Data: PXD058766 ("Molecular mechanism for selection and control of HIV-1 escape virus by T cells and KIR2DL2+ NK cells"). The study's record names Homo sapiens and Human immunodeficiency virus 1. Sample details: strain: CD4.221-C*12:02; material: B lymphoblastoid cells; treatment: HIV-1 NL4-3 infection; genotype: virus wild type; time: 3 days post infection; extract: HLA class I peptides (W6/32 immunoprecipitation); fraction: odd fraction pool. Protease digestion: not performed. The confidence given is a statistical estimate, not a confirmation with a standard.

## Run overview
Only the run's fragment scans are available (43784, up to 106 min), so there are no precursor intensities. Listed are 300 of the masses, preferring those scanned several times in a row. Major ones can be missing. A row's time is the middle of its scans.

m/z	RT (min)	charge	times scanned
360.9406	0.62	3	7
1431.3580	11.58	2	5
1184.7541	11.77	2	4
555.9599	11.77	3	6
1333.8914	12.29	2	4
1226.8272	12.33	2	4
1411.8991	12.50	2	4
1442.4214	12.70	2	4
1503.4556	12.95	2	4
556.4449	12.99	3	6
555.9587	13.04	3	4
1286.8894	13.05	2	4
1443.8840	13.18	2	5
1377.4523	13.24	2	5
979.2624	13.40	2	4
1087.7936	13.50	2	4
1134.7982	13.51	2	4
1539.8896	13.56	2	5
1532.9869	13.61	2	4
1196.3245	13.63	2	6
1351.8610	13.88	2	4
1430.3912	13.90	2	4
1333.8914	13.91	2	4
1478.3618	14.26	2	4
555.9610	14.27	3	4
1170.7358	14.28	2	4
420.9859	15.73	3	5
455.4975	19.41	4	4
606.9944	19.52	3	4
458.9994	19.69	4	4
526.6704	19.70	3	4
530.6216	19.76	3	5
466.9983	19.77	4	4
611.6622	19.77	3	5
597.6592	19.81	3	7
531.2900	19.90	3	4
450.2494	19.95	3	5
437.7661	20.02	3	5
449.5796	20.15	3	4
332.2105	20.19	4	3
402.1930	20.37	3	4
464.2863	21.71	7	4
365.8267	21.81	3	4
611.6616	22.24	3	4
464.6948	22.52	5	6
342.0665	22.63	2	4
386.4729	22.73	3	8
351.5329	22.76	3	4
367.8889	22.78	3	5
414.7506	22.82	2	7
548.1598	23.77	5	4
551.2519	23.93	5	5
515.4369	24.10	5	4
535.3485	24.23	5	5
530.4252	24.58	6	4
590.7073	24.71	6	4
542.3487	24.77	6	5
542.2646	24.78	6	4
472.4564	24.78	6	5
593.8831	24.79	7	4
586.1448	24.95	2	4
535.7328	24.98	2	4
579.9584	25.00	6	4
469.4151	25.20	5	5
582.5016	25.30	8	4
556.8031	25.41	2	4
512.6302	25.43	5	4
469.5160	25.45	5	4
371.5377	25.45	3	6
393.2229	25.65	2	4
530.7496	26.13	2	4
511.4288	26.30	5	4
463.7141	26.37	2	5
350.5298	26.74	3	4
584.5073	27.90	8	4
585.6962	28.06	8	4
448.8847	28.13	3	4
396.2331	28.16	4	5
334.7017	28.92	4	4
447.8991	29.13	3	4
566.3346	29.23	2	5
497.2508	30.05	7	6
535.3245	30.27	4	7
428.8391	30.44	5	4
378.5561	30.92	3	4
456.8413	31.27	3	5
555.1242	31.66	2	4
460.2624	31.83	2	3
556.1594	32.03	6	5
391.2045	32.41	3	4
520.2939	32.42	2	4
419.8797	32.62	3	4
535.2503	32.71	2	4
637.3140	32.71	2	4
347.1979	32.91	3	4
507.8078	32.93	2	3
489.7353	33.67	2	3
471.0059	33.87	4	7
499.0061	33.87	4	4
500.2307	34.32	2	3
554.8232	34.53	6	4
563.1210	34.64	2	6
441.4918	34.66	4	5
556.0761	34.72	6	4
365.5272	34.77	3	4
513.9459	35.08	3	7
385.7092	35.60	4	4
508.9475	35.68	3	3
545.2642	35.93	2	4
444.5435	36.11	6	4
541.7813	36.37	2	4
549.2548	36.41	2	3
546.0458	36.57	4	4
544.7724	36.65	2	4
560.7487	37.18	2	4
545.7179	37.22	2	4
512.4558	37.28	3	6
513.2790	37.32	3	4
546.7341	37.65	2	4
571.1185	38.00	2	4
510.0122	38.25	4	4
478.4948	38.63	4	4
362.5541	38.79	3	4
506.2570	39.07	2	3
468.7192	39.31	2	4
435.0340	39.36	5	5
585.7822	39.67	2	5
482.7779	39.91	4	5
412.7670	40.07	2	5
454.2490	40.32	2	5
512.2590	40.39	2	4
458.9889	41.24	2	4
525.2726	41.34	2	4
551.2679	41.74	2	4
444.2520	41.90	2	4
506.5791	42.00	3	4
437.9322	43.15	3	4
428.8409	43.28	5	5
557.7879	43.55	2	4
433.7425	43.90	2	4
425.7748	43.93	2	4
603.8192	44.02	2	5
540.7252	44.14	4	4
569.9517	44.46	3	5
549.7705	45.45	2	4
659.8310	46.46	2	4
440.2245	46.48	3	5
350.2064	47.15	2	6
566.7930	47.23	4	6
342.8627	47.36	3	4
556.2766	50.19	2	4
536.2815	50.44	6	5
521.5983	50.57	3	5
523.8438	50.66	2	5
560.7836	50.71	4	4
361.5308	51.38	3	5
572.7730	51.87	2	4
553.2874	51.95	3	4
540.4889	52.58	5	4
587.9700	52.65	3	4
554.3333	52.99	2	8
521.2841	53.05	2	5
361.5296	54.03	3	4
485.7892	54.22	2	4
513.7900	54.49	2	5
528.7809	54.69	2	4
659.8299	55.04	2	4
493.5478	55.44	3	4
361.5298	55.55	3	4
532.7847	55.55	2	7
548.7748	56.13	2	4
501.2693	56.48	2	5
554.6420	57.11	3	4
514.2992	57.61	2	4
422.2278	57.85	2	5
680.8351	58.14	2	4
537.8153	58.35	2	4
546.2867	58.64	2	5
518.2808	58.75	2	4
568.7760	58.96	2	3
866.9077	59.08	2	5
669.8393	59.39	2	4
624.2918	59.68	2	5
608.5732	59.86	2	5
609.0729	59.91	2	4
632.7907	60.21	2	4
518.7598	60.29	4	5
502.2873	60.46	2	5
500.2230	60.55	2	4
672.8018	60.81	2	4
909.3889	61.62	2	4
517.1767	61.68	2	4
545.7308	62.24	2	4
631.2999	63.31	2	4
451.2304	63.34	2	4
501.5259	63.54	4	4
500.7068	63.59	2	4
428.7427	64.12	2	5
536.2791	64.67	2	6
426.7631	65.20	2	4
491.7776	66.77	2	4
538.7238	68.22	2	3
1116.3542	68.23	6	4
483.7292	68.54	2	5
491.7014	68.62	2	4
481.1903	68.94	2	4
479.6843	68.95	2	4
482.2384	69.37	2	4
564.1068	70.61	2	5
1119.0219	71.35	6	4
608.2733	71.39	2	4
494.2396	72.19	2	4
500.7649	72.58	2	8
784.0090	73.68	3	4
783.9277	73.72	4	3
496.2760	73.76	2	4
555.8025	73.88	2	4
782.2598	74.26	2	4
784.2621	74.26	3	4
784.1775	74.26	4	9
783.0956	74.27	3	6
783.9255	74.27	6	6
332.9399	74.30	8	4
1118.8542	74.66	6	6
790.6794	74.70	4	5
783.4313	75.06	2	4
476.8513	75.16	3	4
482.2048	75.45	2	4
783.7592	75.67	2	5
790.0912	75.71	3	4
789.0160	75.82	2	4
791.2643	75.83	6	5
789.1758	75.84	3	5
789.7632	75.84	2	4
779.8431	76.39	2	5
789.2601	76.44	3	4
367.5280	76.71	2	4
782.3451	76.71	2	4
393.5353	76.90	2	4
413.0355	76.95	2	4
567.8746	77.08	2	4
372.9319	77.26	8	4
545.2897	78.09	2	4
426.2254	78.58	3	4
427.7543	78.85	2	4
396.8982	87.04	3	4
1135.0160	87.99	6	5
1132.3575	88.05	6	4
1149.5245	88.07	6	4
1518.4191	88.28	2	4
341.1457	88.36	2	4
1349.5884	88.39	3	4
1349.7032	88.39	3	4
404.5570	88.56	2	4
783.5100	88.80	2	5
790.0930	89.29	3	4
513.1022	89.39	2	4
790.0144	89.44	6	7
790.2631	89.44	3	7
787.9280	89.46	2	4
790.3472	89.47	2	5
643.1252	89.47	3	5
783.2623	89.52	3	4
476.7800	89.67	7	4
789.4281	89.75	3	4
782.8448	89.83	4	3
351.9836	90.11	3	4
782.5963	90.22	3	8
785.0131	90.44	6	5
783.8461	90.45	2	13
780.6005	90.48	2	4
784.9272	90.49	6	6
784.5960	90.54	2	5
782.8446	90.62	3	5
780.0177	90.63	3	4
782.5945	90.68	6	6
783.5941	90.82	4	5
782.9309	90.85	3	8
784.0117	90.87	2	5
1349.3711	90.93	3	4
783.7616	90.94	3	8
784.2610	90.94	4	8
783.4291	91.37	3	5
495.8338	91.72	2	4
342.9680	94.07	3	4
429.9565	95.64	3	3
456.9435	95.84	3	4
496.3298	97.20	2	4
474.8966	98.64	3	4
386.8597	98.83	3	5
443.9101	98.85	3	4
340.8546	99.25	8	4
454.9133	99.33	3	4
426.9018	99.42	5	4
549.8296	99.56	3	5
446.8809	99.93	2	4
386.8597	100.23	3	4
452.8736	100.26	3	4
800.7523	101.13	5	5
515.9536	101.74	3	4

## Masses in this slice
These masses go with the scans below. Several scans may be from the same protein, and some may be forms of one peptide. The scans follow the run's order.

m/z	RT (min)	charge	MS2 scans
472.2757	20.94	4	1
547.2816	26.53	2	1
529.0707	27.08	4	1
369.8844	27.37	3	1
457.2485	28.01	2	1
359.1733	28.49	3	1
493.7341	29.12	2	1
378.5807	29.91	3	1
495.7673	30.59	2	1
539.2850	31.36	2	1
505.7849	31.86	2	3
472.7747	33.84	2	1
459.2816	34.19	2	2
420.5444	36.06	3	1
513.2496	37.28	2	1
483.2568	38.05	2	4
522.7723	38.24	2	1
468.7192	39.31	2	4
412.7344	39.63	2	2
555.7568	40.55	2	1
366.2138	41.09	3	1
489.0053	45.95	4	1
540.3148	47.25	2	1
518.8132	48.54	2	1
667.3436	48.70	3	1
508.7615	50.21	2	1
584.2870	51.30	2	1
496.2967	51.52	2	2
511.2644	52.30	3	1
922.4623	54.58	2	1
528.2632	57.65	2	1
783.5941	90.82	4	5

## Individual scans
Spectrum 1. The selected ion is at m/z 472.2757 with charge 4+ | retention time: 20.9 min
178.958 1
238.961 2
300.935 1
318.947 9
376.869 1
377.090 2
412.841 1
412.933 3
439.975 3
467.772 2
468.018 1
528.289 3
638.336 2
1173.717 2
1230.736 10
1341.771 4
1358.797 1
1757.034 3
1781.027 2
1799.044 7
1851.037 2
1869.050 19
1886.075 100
What it could be: {"(ac)-SGRGKQGGKARAKAKTRS": 0.90}
Annotated peaks: p-H2O^4+ at 467.77; p-NH3^4+ at 468.02; b5 at 528.29; b6-H2O at 638.34; y11 at 1173.72; y12 at 1230.74; y13-NH3 at 1341.77; y13 at 1358.80; y17 at 1757.03; b17 at 1781.03; p at 1886.08

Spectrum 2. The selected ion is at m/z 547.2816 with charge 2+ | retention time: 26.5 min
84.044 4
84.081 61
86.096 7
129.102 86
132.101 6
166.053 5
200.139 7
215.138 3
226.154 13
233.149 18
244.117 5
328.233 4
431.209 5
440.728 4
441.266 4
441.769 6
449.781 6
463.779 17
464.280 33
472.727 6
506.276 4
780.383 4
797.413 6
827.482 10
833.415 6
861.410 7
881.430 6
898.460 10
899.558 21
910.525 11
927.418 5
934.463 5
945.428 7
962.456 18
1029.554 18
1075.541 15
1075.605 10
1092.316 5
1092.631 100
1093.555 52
What it could be: {"KAKEM(ox)QETL": 0.90}
Annotated peaks: imm(E-H2O) at 84.04; imm(K-NH3) at 84.08; imm(L/I) at 86.10; y1 at 132.10; b2 at 200.14; y2-H2O at 215.14; y2 at 233.15; b3 at 328.23; b7^2+ at 431.21; b8-H2O^2+ at 472.73; b7-CH4SO at 797.41; a7 at 833.42; b7 at 861.41; b8-CH4SO at 898.46; a8 at 934.46; b8-NH3 at 945.43; b8 at 962.46; p at 1093.56

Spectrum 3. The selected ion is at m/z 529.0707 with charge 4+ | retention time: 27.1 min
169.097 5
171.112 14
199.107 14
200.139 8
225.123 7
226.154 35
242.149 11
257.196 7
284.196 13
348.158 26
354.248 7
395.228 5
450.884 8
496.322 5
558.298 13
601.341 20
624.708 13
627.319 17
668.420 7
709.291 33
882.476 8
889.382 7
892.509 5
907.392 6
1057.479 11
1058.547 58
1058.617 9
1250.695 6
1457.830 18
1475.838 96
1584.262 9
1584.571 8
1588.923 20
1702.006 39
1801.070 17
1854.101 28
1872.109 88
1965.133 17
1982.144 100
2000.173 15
What it could be: {"IQAVLLPKKTESHHKAKGK": 0.99}
Annotated peaks: internal AV at 171.11; internal KA at 200.14; b2-NH3 at 225.12; internal PK at 226.15; b2 at 242.15; internal KK at 257.20; internal AVL at 284.20; internal PKK at 354.25; b4-NH3 at 395.23; y17^3+ at 624.71; y6 at 668.42; y8 at 892.51; y11 at 1250.70; y13-H2O at 1457.83; y13 at 1475.84; y14 at 1588.92; y15 at 1702.01; y16 at 1801.07; y17-H2O at 1854.10; y17 at 1872.11; y18-H2O at 1982.14; y18 at 2000.17

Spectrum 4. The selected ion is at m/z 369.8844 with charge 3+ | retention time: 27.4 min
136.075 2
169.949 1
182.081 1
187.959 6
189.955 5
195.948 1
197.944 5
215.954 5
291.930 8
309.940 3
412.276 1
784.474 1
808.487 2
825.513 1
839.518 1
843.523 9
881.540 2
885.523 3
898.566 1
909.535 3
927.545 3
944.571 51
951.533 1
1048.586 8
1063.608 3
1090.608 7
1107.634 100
What it could be: {"RVRGSIRTY": 0.90}
Annotated peaks: imm(Y) at 136.08; y1 at 182.08; b3 at 412.28; b7-NH3 at 808.49; b7 at 825.51; b8-NH3 at 909.54; y8 at 951.53; p at 1107.63

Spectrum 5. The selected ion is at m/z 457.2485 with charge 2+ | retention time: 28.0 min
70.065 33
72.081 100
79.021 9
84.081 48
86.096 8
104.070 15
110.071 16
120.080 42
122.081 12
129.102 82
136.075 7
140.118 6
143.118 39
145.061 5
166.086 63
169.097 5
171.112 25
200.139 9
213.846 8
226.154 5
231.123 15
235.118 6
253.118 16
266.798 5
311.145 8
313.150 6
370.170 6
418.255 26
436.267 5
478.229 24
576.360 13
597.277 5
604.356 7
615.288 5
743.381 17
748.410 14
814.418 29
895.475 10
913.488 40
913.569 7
What it could be: {"VAKHPAGSF": 0.99}
Annotated peaks: imm(P) at 70.07; imm(V) at 72.08; imm(K-NH3) at 84.08; imm(H) at 110.07; imm(F) at 120.08; a2 at 143.12; internal GS at 145.06; y1 at 166.09; internal PA at 169.10; b2 at 171.11; internal AK at 200.14; internal HP at 235.12; y2 at 253.12; internal PAGS at 313.15; b4-H2O at 418.26; b4 at 436.27; y5 at 478.23; a6 at 576.36; y6-H2O at 597.28; b6 at 604.36; y6 at 615.29; y7 at 743.38; b8 at 748.41; y8 at 814.42; p at 913.49

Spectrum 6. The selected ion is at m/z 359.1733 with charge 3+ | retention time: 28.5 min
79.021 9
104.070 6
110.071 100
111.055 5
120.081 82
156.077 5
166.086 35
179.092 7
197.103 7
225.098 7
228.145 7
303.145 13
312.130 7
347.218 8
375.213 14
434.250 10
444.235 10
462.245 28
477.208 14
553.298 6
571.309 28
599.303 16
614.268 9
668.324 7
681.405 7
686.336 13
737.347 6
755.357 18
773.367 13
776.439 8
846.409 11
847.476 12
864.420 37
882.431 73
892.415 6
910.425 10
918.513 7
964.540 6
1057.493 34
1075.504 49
What it could be: {"RAFSHSSHF": 0.99}
Annotated peaks: imm(H) at 110.07; imm(F) at 120.08; y1 at 166.09; internal SH-CO at 197.10; internal SH at 225.10; b2 at 228.15; y2 at 303.15; internal SHS at 312.13; a3 at 347.22; b3 at 375.21; a4 at 434.25; b4-H2O at 444.24; b4 at 462.25; y4 at 477.21; a5 at 571.31; b5 at 599.30; y5 at 614.27; b6-H2O at 668.32; b6 at 686.34; b7-H2O at 755.36; b7 at 773.37; a8 at 882.43; b8-H2O at 892.42; b8 at 910.43; p at 1075.50

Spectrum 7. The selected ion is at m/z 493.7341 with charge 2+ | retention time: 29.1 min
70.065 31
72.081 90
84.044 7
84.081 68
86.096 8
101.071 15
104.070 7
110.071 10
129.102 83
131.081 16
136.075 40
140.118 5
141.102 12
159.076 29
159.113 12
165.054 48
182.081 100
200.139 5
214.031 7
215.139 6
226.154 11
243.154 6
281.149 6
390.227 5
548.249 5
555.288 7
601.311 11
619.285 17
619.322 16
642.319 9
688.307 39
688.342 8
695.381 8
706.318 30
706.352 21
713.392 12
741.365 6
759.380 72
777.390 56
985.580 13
What it could be: {"ASQKGM(ox)SVY": 0.99}
Annotated peaks: imm(V) at 72.08; imm(Q-NH3) at 84.04; imm(K-NH3) at 84.08; imm(Q) at 101.07; a2 at 131.08; imm(Y) at 136.08; b2 at 159.08; y1 at 182.08; y2 at 281.15; b6-CH4SO at 555.29; b6 at 619.29; b7-CH4SO at 642.32; b7-H2O at 688.31; b7 at 706.32

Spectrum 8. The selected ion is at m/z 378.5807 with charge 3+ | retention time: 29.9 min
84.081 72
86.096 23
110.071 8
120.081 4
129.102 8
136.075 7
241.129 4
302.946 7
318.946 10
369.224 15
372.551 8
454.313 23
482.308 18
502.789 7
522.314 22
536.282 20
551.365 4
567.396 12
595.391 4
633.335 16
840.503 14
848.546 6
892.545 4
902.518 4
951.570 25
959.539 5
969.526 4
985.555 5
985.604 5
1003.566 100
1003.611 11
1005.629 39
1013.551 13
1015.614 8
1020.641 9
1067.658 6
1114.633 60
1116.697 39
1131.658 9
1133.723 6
What it could be: {"KTRIIPRHL": 0.90}
Annotated peaks: imm(K-NH3) at 84.08; imm(L/I) at 86.10; imm(H) at 110.07; b3-NH3 at 369.22; b4-NH3 at 482.31; y4 at 522.31; b5-NH3 at 595.39; b7-NH3 at 848.55; b8-NH3 at 985.60; y8 at 1005.63; p at 1133.72

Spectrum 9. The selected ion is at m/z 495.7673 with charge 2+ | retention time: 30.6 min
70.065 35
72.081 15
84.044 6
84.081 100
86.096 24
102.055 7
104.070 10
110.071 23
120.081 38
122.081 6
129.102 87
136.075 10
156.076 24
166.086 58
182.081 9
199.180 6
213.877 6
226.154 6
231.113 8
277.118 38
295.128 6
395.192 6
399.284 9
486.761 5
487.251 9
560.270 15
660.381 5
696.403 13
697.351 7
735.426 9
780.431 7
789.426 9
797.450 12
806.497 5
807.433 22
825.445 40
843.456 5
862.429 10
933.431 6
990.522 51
What it could be: {"KSKSPPAEF": 0.99}
Annotated peaks: imm(P) at 70.07; imm(E-H2O) at 84.04; imm(K-NH3) at 84.08; imm(E) at 102.06; imm(F) at 120.08; y1 at 166.09; y2-H2O at 277.12; y2 at 295.13; internal PPAE at 395.19; p-H2O^2+ at 486.76; p-NH3^2+ at 487.25; y5 at 560.27; b7 at 696.40; a8 at 797.45; b8-H2O at 807.43; b8 at 825.45; y8 at 862.43; p at 990.52

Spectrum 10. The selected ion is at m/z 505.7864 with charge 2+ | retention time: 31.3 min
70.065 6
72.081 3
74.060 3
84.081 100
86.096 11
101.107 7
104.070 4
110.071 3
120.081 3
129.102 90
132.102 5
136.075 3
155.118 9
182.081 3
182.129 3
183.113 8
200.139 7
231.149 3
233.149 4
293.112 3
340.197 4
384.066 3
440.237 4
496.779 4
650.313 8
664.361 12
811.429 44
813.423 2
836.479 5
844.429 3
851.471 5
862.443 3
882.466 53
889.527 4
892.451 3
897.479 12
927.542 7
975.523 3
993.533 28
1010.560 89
What it could be: {"KAFTRSSTL": 0.98}
Annotated peaks: imm(T) at 74.06; imm(K-NH3) at 84.08; imm(L/I) at 86.10; a1 at 101.11; imm(F) at 120.08; y1 at 132.10; b2-H2O at 182.13; b2-NH3 at 183.11; b2 at 200.14; y2 at 233.15; b8^2+ at 440.24; p-H2O^2+ at 496.78; y6 at 664.36; y7 at 811.43; b8-NH3 at 862.44; y8 at 882.47; p at 1010.56

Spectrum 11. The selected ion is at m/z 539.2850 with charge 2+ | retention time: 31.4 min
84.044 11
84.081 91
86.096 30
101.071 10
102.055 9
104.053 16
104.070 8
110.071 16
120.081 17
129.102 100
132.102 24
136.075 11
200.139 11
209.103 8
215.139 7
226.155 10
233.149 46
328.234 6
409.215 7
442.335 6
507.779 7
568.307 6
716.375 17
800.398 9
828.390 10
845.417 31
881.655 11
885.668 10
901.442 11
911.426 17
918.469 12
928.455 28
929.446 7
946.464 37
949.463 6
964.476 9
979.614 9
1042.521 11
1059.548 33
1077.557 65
Against scan 2, the neutral mass is about 15.99 Da lighter. Shared peaks include that scan's b2, b3, y1 and y2. Shifted by that mass: that scan's b7 to 845.42, b8 to 946.46.
What it could be: {"KAKEMQETL": 0.98}
Annotated peaks: imm(E-H2O) at 84.04; imm(K-NH3) at 84.08; imm(L/I) at 86.10; imm(Q) at 101.07; imm(E) at 102.06; imm(M) at 104.05; y1 at 132.10; b2 at 200.14; y2-H2O at 215.14; y2 at 233.15; b3 at 328.23; b6 at 716.38; b7-NH3 at 828.39; b7 at 845.42; a8 at 918.47; b8-H2O at 928.46; b8-NH3 at 929.45; b8 at 946.46; y8 at 949.46; p at 1077.56

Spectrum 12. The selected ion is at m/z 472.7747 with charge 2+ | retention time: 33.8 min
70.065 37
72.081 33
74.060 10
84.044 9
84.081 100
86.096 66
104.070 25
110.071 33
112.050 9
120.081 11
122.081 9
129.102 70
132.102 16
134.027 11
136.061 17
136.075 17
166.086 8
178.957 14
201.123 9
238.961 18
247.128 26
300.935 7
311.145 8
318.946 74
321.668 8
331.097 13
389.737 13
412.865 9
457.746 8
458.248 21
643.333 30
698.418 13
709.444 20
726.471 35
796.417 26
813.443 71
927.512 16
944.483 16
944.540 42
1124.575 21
What it could be: {"KSLQQLDI": 0.25, "KAKEIGADL": 0.25, "KNTLLQDL": 0.10}
The fragments do not clearly separate these candidates.
Annotated peaks, assuming the first: imm(Q-NH3) at 84.04; imm(K-NH3) at 84.08; imm(L/I) at 86.10; y1 at 132.10; y2 at 247.13; b6 at 698.42; b7-NH3 at 796.42; b7 at 813.44; p at 944.54

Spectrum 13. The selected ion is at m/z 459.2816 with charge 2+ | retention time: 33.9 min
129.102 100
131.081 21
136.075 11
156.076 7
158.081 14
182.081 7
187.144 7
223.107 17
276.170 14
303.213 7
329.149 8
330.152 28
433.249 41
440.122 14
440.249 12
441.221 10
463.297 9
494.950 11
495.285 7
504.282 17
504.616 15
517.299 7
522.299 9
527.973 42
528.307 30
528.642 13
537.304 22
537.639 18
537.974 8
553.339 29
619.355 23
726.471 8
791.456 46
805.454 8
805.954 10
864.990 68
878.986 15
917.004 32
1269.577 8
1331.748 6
What it could be: {"KAVPPGLVH": 0.75, "KGLPRSFL": 0.10}
The fragments do not clearly separate these candidates.
Annotated peaks, assuming the first: y1 at 156.08; y5 at 522.30; y6 at 619.36

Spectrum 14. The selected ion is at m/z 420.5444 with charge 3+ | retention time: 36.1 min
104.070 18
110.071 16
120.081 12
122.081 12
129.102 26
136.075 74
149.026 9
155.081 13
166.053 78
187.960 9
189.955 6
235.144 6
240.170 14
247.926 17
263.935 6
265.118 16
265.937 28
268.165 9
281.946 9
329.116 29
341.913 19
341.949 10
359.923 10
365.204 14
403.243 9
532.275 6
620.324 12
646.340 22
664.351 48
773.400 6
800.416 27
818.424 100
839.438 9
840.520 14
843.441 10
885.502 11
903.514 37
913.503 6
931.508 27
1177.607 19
What it could be: {"RAHTPTPGIYM(ox)": 0.99}
Annotated peaks: imm(H) at 110.07; imm(Y) at 136.08; internal PG at 155.08; y1 at 166.05; y2-CH4SO at 265.12; internal PGI at 268.17; y2 at 329.12; b3 at 365.20; y5-CH4SO at 532.28; b6-H2O at 646.34; b6 at 664.35; b8-H2O at 800.42; b8 at 818.42; a9 at 903.51; b9-H2O at 913.50; b9 at 931.51

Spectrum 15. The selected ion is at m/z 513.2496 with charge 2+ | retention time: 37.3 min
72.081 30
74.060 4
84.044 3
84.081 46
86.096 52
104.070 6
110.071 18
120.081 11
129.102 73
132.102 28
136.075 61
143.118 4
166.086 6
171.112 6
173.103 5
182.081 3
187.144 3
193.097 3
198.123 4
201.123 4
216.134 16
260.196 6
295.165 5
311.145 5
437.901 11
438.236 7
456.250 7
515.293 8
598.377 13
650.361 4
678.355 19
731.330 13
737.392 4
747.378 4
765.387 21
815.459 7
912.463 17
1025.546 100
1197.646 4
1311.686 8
What it could be: {"KSNETNGYL": 0.90}
Annotated peaks: imm(T) at 74.06; imm(E-H2O) at 84.04; imm(K-NH3) at 84.08; imm(L/I) at 86.10; y1 at 132.10; imm(Y) at 136.08; b2-H2O at 198.12; b2 at 216.13; y2 at 295.17; b7 at 731.33

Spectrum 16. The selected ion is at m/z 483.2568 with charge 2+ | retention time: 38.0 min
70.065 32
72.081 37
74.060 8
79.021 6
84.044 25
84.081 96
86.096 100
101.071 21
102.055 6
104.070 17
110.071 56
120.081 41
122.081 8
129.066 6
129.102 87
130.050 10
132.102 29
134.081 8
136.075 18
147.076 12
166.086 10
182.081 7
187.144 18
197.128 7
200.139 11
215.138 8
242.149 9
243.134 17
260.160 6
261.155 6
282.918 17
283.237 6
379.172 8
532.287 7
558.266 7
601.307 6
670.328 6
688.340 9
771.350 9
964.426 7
What it could be: {"KAFGQSSQL": 0.99}
Annotated peaks: imm(Q-NH3) at 84.04; imm(K-NH3) at 84.08; imm(L/I) at 86.10; imm(Q) at 101.07; imm(F) at 120.08; y1 at 132.10; b2 at 200.14; y2-H2O at 242.15; y2-NH3 at 243.13; y2 at 260.16; b5 at 532.29; b6-H2O at 601.31; b7-H2O at 688.34

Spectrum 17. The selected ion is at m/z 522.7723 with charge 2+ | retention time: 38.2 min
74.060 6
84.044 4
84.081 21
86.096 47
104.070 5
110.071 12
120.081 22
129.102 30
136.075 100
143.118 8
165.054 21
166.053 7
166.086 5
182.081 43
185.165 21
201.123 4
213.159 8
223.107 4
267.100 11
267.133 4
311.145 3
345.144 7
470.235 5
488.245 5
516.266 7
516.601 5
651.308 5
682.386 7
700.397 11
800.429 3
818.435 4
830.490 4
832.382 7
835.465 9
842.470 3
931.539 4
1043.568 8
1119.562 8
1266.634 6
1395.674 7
What it could be: {"IVKGTNSYY": 0.90}
Annotated peaks: imm(T) at 74.06; imm(K-NH3) at 84.08; imm(L/I) at 86.10; imm(Y) at 136.08; y1 at 182.08; a2 at 185.17; b2 at 213.16; y2 at 345.14; b7-H2O at 682.39; b7 at 700.40; y7 at 832.38

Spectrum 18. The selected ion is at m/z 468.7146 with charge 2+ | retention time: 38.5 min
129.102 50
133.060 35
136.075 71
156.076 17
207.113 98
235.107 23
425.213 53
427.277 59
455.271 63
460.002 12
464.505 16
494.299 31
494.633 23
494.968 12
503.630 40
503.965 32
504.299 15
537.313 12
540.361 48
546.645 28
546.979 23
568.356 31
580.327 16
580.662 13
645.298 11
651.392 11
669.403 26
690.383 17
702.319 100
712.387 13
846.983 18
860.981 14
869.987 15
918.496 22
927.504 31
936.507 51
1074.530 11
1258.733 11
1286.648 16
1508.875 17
What it could be: {"AYGGYPTAH": 0.99}
Annotated peaks: imm(Y) at 136.08; y1 at 156.08; a2 at 207.11; b2 at 235.11; y4 at 425.21; y6 at 645.30; y7 at 702.32

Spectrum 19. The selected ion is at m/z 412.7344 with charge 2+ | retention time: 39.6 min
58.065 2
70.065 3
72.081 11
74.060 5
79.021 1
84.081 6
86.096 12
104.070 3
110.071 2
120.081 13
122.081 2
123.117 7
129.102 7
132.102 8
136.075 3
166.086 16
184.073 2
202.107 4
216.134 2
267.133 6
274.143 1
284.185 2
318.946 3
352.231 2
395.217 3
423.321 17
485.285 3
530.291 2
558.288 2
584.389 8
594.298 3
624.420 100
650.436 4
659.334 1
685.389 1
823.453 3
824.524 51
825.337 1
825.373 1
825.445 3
What it could be: {"AAHVSGAVL": 0.75, "AVLYM(ox)VI": 0.15}
The fragments do not clearly separate these candidates.
Annotated peaks, assuming the first: imm(V) at 72.08; imm(L/I) at 86.10; imm(H) at 110.07; y1 at 132.10; b7 at 594.30

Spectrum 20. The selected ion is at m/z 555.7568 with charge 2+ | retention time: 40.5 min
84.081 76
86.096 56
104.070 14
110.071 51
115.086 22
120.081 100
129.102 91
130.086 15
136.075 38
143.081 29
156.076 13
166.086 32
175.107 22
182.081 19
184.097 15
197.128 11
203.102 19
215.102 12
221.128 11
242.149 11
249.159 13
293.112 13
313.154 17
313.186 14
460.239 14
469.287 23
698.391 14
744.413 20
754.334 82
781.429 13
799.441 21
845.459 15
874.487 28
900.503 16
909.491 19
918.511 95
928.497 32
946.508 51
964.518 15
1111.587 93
What it could be: {"AAVDPDSGLEH": 0.90}
Annotated peaks: imm(L/I) at 86.10; imm(H) at 110.07; a2 at 115.09; b2 at 143.08; y1 at 156.08; b3 at 242.15; y7 at 754.33

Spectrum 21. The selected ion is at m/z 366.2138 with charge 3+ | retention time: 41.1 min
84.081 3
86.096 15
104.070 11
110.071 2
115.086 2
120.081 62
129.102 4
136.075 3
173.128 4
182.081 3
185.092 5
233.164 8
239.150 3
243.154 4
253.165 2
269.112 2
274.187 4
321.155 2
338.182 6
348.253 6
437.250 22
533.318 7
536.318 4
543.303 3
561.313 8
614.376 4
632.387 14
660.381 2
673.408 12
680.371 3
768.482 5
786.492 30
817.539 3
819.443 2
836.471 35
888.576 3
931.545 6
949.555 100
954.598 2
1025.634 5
What it could be: {"FIRGSVVRY": 0.99}
Annotated peaks: imm(L/I) at 86.10; imm(F) at 120.08; imm(Y) at 136.08; y1 at 182.08; a2 at 233.16; y2-NH3 at 321.16; y2 at 338.18; y3 at 437.25; a5 at 533.32; y4 at 536.32; b5-H2O at 543.30; b5 at 561.31; a6 at 632.39; b6 at 660.38; y6 at 680.37; y7-NH3 at 819.44; y7 at 836.47; y8-H2O at 931.55; y8 at 949.56

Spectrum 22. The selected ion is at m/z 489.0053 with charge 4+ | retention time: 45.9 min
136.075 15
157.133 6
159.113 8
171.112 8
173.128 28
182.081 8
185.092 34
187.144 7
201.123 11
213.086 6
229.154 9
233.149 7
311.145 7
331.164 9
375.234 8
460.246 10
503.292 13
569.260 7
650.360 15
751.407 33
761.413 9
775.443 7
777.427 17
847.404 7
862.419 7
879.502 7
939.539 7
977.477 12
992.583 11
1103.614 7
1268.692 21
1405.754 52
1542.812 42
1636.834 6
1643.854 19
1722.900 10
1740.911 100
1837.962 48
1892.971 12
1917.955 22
What it could be: {"DPPTHHFELKTFQTVR": 0.99}
Annotated peaks: internal TV-CO at 173.13; a2 at 185.09; internal TV at 201.12; b2 at 213.09; y3 at 375.23; y15^4+ at 460.25; y4 at 503.29; y5 at 650.36; y6 at 751.41; y7 at 879.50; y8 at 992.58; y9-H2O at 1103.61; y10 at 1268.69; y11 at 1405.75; y12 at 1542.81; y13 at 1643.85; y14-H2O at 1722.90; y14 at 1740.91; y15 at 1837.96

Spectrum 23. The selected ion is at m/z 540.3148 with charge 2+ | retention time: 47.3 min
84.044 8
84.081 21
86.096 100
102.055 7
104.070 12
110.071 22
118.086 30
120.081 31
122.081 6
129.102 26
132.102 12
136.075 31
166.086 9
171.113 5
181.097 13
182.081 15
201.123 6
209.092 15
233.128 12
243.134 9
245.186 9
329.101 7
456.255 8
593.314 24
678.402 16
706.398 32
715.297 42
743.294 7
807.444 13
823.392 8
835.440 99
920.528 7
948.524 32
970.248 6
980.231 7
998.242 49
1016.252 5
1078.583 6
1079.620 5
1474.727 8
What it could be: {"VAREHLELL": 0.99}
Annotated peaks: imm(E-H2O) at 84.04; imm(L/I) at 86.10; imm(E) at 102.06; imm(H) at 110.07; y1 at 132.10; b2 at 171.11; internal LE at 243.13; y2 at 245.19; b4 at 456.26; b5 at 593.31; a6 at 678.40; b6 at 706.40; a7 at 807.44; b7 at 835.44; a8 at 920.53; b8 at 948.52; p at 1079.62

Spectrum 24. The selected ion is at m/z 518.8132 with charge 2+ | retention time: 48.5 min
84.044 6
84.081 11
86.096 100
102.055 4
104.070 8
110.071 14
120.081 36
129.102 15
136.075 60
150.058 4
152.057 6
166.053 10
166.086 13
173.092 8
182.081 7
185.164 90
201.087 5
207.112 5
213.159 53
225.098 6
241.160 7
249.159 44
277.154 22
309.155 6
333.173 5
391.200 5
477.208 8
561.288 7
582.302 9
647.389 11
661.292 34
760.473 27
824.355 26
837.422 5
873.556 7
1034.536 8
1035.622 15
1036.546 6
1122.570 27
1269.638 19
What it could be: {"YLIGKIKAM": 0.95}
Annotated peaks: imm(K-NH3) at 84.08; imm(L/I) at 86.10; imm(Y) at 136.08; y1 at 150.06; a2 at 249.16; b2 at 277.15; y6 at 647.39; y7 at 760.47; y8 at 873.56

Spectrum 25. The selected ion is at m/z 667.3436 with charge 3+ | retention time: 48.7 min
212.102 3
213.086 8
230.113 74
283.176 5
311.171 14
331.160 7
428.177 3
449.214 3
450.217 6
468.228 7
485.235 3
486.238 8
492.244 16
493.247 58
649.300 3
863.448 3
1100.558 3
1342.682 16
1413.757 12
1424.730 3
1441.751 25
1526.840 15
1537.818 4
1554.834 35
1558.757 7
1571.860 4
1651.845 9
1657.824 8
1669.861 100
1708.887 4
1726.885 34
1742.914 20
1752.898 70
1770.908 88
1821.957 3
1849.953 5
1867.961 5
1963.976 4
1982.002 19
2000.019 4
What it could be: {"RSREWAGKELEVIDTPN": 0.90}
Annotated peaks: y2-H2O at 212.10; y2-NH3 at 213.09; y2 at 230.11; y3 at 331.16; y4-H2O at 428.18; b9 at 1100.56; b11 at 1342.68; a12 at 1413.76; b12-NH3 at 1424.73; b12 at 1441.75; a13 at 1526.84; b13-NH3 at 1537.82; b13 at 1554.83; b14-H2O at 1651.85; b14 at 1669.86; a15 at 1742.91; b15-H2O at 1752.90; b15 at 1770.91; b16-H2O at 1849.95; b16 at 1867.96; p at 2000.02

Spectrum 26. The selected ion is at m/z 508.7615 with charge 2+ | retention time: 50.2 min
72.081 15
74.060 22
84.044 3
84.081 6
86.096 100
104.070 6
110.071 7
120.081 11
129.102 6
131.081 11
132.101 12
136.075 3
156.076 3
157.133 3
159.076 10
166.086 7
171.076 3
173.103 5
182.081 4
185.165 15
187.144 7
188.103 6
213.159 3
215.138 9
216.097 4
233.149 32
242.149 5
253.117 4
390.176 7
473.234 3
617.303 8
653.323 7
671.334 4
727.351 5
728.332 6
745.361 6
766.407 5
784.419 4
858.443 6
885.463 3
What it could be: {"SAIQNLHSF": 0.99}
Annotated peaks: imm(Q-NH3) at 84.04; imm(L/I) at 86.10; imm(H) at 110.07; imm(F) at 120.08; a2 at 131.08; b2 at 159.08; y1 at 166.09; internal IQ at 242.15; y2 at 253.12; y3 at 390.18; y5 at 617.30; y6-H2O at 727.35; y6-NH3 at 728.33; y6 at 745.36; y7 at 858.44

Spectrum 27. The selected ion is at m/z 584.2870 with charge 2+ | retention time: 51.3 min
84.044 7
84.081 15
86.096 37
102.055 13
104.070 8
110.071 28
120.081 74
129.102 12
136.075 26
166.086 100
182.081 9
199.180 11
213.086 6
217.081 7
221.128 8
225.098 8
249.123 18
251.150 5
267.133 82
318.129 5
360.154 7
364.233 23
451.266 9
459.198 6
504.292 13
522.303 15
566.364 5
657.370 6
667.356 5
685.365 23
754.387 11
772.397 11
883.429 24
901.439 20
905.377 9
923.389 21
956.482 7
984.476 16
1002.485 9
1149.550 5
What it could be: {"ILHSAYSETF": 0.99}
Annotated peaks: imm(E-H2O) at 84.04; imm(L/I) at 86.10; imm(E) at 102.06; imm(H) at 110.07; imm(F) at 120.08; imm(Y) at 136.08; y1 at 166.09; a2 at 199.18; internal SE at 217.08; internal HS at 225.10; y2-H2O at 249.12; internal LH at 251.15; y2 at 267.13; internal SET at 318.13; b3 at 364.23; b4 at 451.27; internal HSAY at 459.20; b5-H2O at 504.29; b5 at 522.30; a6 at 657.37; b6-H2O at 667.36; b6 at 685.37; b7-H2O at 754.39; b7 at 772.40; b8-H2O at 883.43; b8 at 901.44; y8-H2O at 923.39; b9-H2O at 984.48; b9 at 1002.49

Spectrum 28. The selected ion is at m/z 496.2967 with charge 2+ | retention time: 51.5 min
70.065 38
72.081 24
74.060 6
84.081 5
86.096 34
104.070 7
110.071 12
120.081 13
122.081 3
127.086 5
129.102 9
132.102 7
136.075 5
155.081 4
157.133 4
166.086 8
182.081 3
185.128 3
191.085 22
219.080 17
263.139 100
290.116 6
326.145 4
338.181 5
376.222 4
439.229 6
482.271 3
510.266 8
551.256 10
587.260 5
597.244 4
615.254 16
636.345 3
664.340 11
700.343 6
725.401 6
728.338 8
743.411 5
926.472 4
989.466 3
What it could be: {"M(ox)AKVITTVL": 0.85}
Annotated peaks: imm(V) at 72.08; imm(T) at 74.06; imm(K-NH3) at 84.08; imm(L/I) at 86.10; y1 at 132.10; b2-CH4SO at 155.08; a2 at 191.09; b2 at 219.08; b7-H2O at 743.41

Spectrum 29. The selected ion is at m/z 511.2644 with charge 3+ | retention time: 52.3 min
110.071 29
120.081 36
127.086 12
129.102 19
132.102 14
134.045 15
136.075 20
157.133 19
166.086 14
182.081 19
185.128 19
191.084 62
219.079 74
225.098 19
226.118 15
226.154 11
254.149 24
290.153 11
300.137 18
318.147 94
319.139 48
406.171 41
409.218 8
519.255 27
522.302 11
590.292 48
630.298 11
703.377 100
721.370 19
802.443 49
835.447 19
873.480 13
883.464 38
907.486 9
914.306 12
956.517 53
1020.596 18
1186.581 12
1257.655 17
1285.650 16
What it could be: {"SREWAGKELEVID": 0.70}
Annotated peaks: y1 at 134.05; b5 at 630.30; b10 at 1186.58; a11 at 1257.66; b11 at 1285.65
Another precursor seems to contribute: M(ox)AVLAISHY (2+, m/z 510.76): y1 at 182.08; b2 at 219.08; b3 at 318.15; y2 at 319.14; y3 at 406.17; y4 at 519.26; y5 at 590.29; y6 at 703.38; y7 at 802.44; y8 at 873.48

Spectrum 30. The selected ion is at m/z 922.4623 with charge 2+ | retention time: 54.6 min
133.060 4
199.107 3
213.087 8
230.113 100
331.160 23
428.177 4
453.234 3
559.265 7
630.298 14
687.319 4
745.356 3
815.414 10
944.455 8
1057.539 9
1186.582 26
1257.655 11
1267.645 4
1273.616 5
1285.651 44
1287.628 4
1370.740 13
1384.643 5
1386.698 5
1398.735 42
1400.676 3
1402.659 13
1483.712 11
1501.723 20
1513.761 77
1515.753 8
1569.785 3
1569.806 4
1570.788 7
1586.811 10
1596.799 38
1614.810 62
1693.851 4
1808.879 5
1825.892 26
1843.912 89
Compared with scan 25, the neutral mass is about 156.10 Da lighter. The peaks in common include scan 25's y2 and y3. Shifted by that mass: scan 25's b9 to 944.46 (b8 here), b11 to 1186.58 (b10 here), b12 to 1285.65 (b11 here), b13 to 1398.74 (b12 here), b14 to 1513.76 (b13 here).
What it could be: {"SREWAGKELEVIDTPN": 0.99}
Annotated peaks: y1 at 133.06; internal TP at 199.11; y2-NH3 at 213.09; y2 at 230.11; y3 at 331.16; y4-H2O at 428.18; b4 at 559.27; b5 at 630.30; b6 at 687.32; b7 at 815.41; b8 at 944.46; b9 at 1057.54; b10 at 1186.58; a11 at 1257.66; b11-H2O at 1267.65; b11 at 1285.65; a12 at 1370.74; b12 at 1398.74; b13 at 1513.76; a14 at 1586.81; b14-H2O at 1596.80; b14 at 1614.81; b15-H2O at 1693.85; p at 1843.91

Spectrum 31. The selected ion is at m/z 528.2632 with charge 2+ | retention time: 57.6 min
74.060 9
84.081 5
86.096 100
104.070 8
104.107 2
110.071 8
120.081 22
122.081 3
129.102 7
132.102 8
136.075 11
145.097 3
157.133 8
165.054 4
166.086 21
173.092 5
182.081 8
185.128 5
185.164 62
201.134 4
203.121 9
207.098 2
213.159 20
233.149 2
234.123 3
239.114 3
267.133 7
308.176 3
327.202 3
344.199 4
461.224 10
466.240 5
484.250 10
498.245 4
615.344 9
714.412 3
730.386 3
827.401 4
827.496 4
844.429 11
What it could be: not identified

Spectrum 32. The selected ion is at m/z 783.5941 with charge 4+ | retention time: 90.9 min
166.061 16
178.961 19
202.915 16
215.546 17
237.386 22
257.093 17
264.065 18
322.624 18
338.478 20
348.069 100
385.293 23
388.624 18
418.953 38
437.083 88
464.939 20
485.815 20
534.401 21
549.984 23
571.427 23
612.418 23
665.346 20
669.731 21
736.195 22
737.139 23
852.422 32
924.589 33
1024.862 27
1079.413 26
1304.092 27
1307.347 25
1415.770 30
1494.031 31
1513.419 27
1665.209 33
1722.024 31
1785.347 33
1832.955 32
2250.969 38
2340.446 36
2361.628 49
What it could be: no confident match

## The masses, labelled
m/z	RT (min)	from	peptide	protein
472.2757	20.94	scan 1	(ac)-SGRGKQGGKARAKAKTRS	H2AC4 (or a close relative)
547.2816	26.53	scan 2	KAKEM(ox)QETL	GOLGA4
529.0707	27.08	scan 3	IQAVLLPKKTESHHKAKGK	H2AC4 (or a close relative)
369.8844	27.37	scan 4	RVRGSIRTY	STN1
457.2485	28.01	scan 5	VAKHPAGSF	ZNF736
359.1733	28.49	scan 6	RAFSHSSHF	GLI4
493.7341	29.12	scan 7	ASQKGM(ox)SVY	CNN3
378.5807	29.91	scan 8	KTRIIPRHL	H2AC4 (or a close relative)
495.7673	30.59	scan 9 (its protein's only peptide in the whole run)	KSKSPPAEF	JAK2 (rests on one peptide)
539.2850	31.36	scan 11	KAKEMQETL	GOLGA4
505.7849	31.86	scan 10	KAFTRSSTL	ZNF736 (or a close relative)
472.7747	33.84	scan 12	KSLQQLDI (only a guess)	-
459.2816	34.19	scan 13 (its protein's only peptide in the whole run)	KAVPPGLVH (uncertain)	PATJ, if the peptide is right (rests on one peptide)
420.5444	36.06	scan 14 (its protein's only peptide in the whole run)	RAHTPTPGIYM(ox)	TRA2A (rests on one peptide)
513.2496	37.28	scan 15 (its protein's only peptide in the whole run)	KSNETNGYL	SLC1A4 (rests on one peptide)
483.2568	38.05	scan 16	KAFGQSSQL	GLI4
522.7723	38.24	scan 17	IVKGTNSYY	PARP1
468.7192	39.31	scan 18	AYGGYPTAH	ZFR
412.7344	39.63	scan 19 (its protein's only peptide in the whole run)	AAHVSGAVL (uncertain)	DRAM2, if the peptide is right (rests on one peptide)
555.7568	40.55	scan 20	AAVDPDSGLEH	PARP1
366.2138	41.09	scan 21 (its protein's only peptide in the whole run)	FIRGSVVRY	LSM2 (rests on one peptide)
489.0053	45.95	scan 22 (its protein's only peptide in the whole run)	DPPTHHFELKTFQTVR	CC2D1B (rests on one peptide)
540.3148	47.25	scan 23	VAREHLELL	APTX
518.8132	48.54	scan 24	YLIGKIKAM	NIBAN1
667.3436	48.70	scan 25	RSREWAGKELEVIDTPN	GIMAP6
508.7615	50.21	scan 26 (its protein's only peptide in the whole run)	SAIQNLHSF	EIF1 (rests on one peptide)
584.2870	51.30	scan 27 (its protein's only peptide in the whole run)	ILHSAYSETF	NOL11 (rests on one peptide)
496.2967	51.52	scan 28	M(ox)AKVITTVL	GOLGA4
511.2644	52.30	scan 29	SREWAGKELEVID (uncertain)	GIMAP6, if the peptide is right
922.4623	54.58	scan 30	SREWAGKELEVIDTPN	GIMAP6
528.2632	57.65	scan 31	unassigned	-
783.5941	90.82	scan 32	unassigned	-

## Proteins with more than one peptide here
- Scans 1, 3 and 8: 3 peptides of Histone H2A type 1-B/E (H2AC4, P04908). These scans cover residues 2-19, 76-84 and 112-130 of its 130 residues. Each could also come from a close relative.
- Scans 2, 11 and 28: 2 peptides of Golgin subfamily A member 4 (GOLGA4, Q13439). These scans cover residues 962-970 and 2194-2202 of its 2230 residues.
- Scans 5 and 10: 2 peptides of Zinc finger protein 736 (ZNF736, B4DX44). These scans cover residues 71-79 and 348-356 of its 427 residues. 1 of the peptides could also come from a close relative.
- Scans 6 and 16: 2 peptides of Zinc finger protein GLI4 (GLI4, P10075). These scans cover residues 246-254 and 358-366 of its 376 residues.
- Scans 17 and 20: 2 peptides of Poly [ADP-ribose] polymerase 1 (PARP1, P09874). These scans cover residues 531-541 and 562-570 of its 1014 residues.
- Scans 25 and 30: 2 peptides of GTPase IMAP family member 6 (GIMAP6, Q6P9H5). These scans cover residues 82-98 of its 292 residues. Scan 29 may belong here too.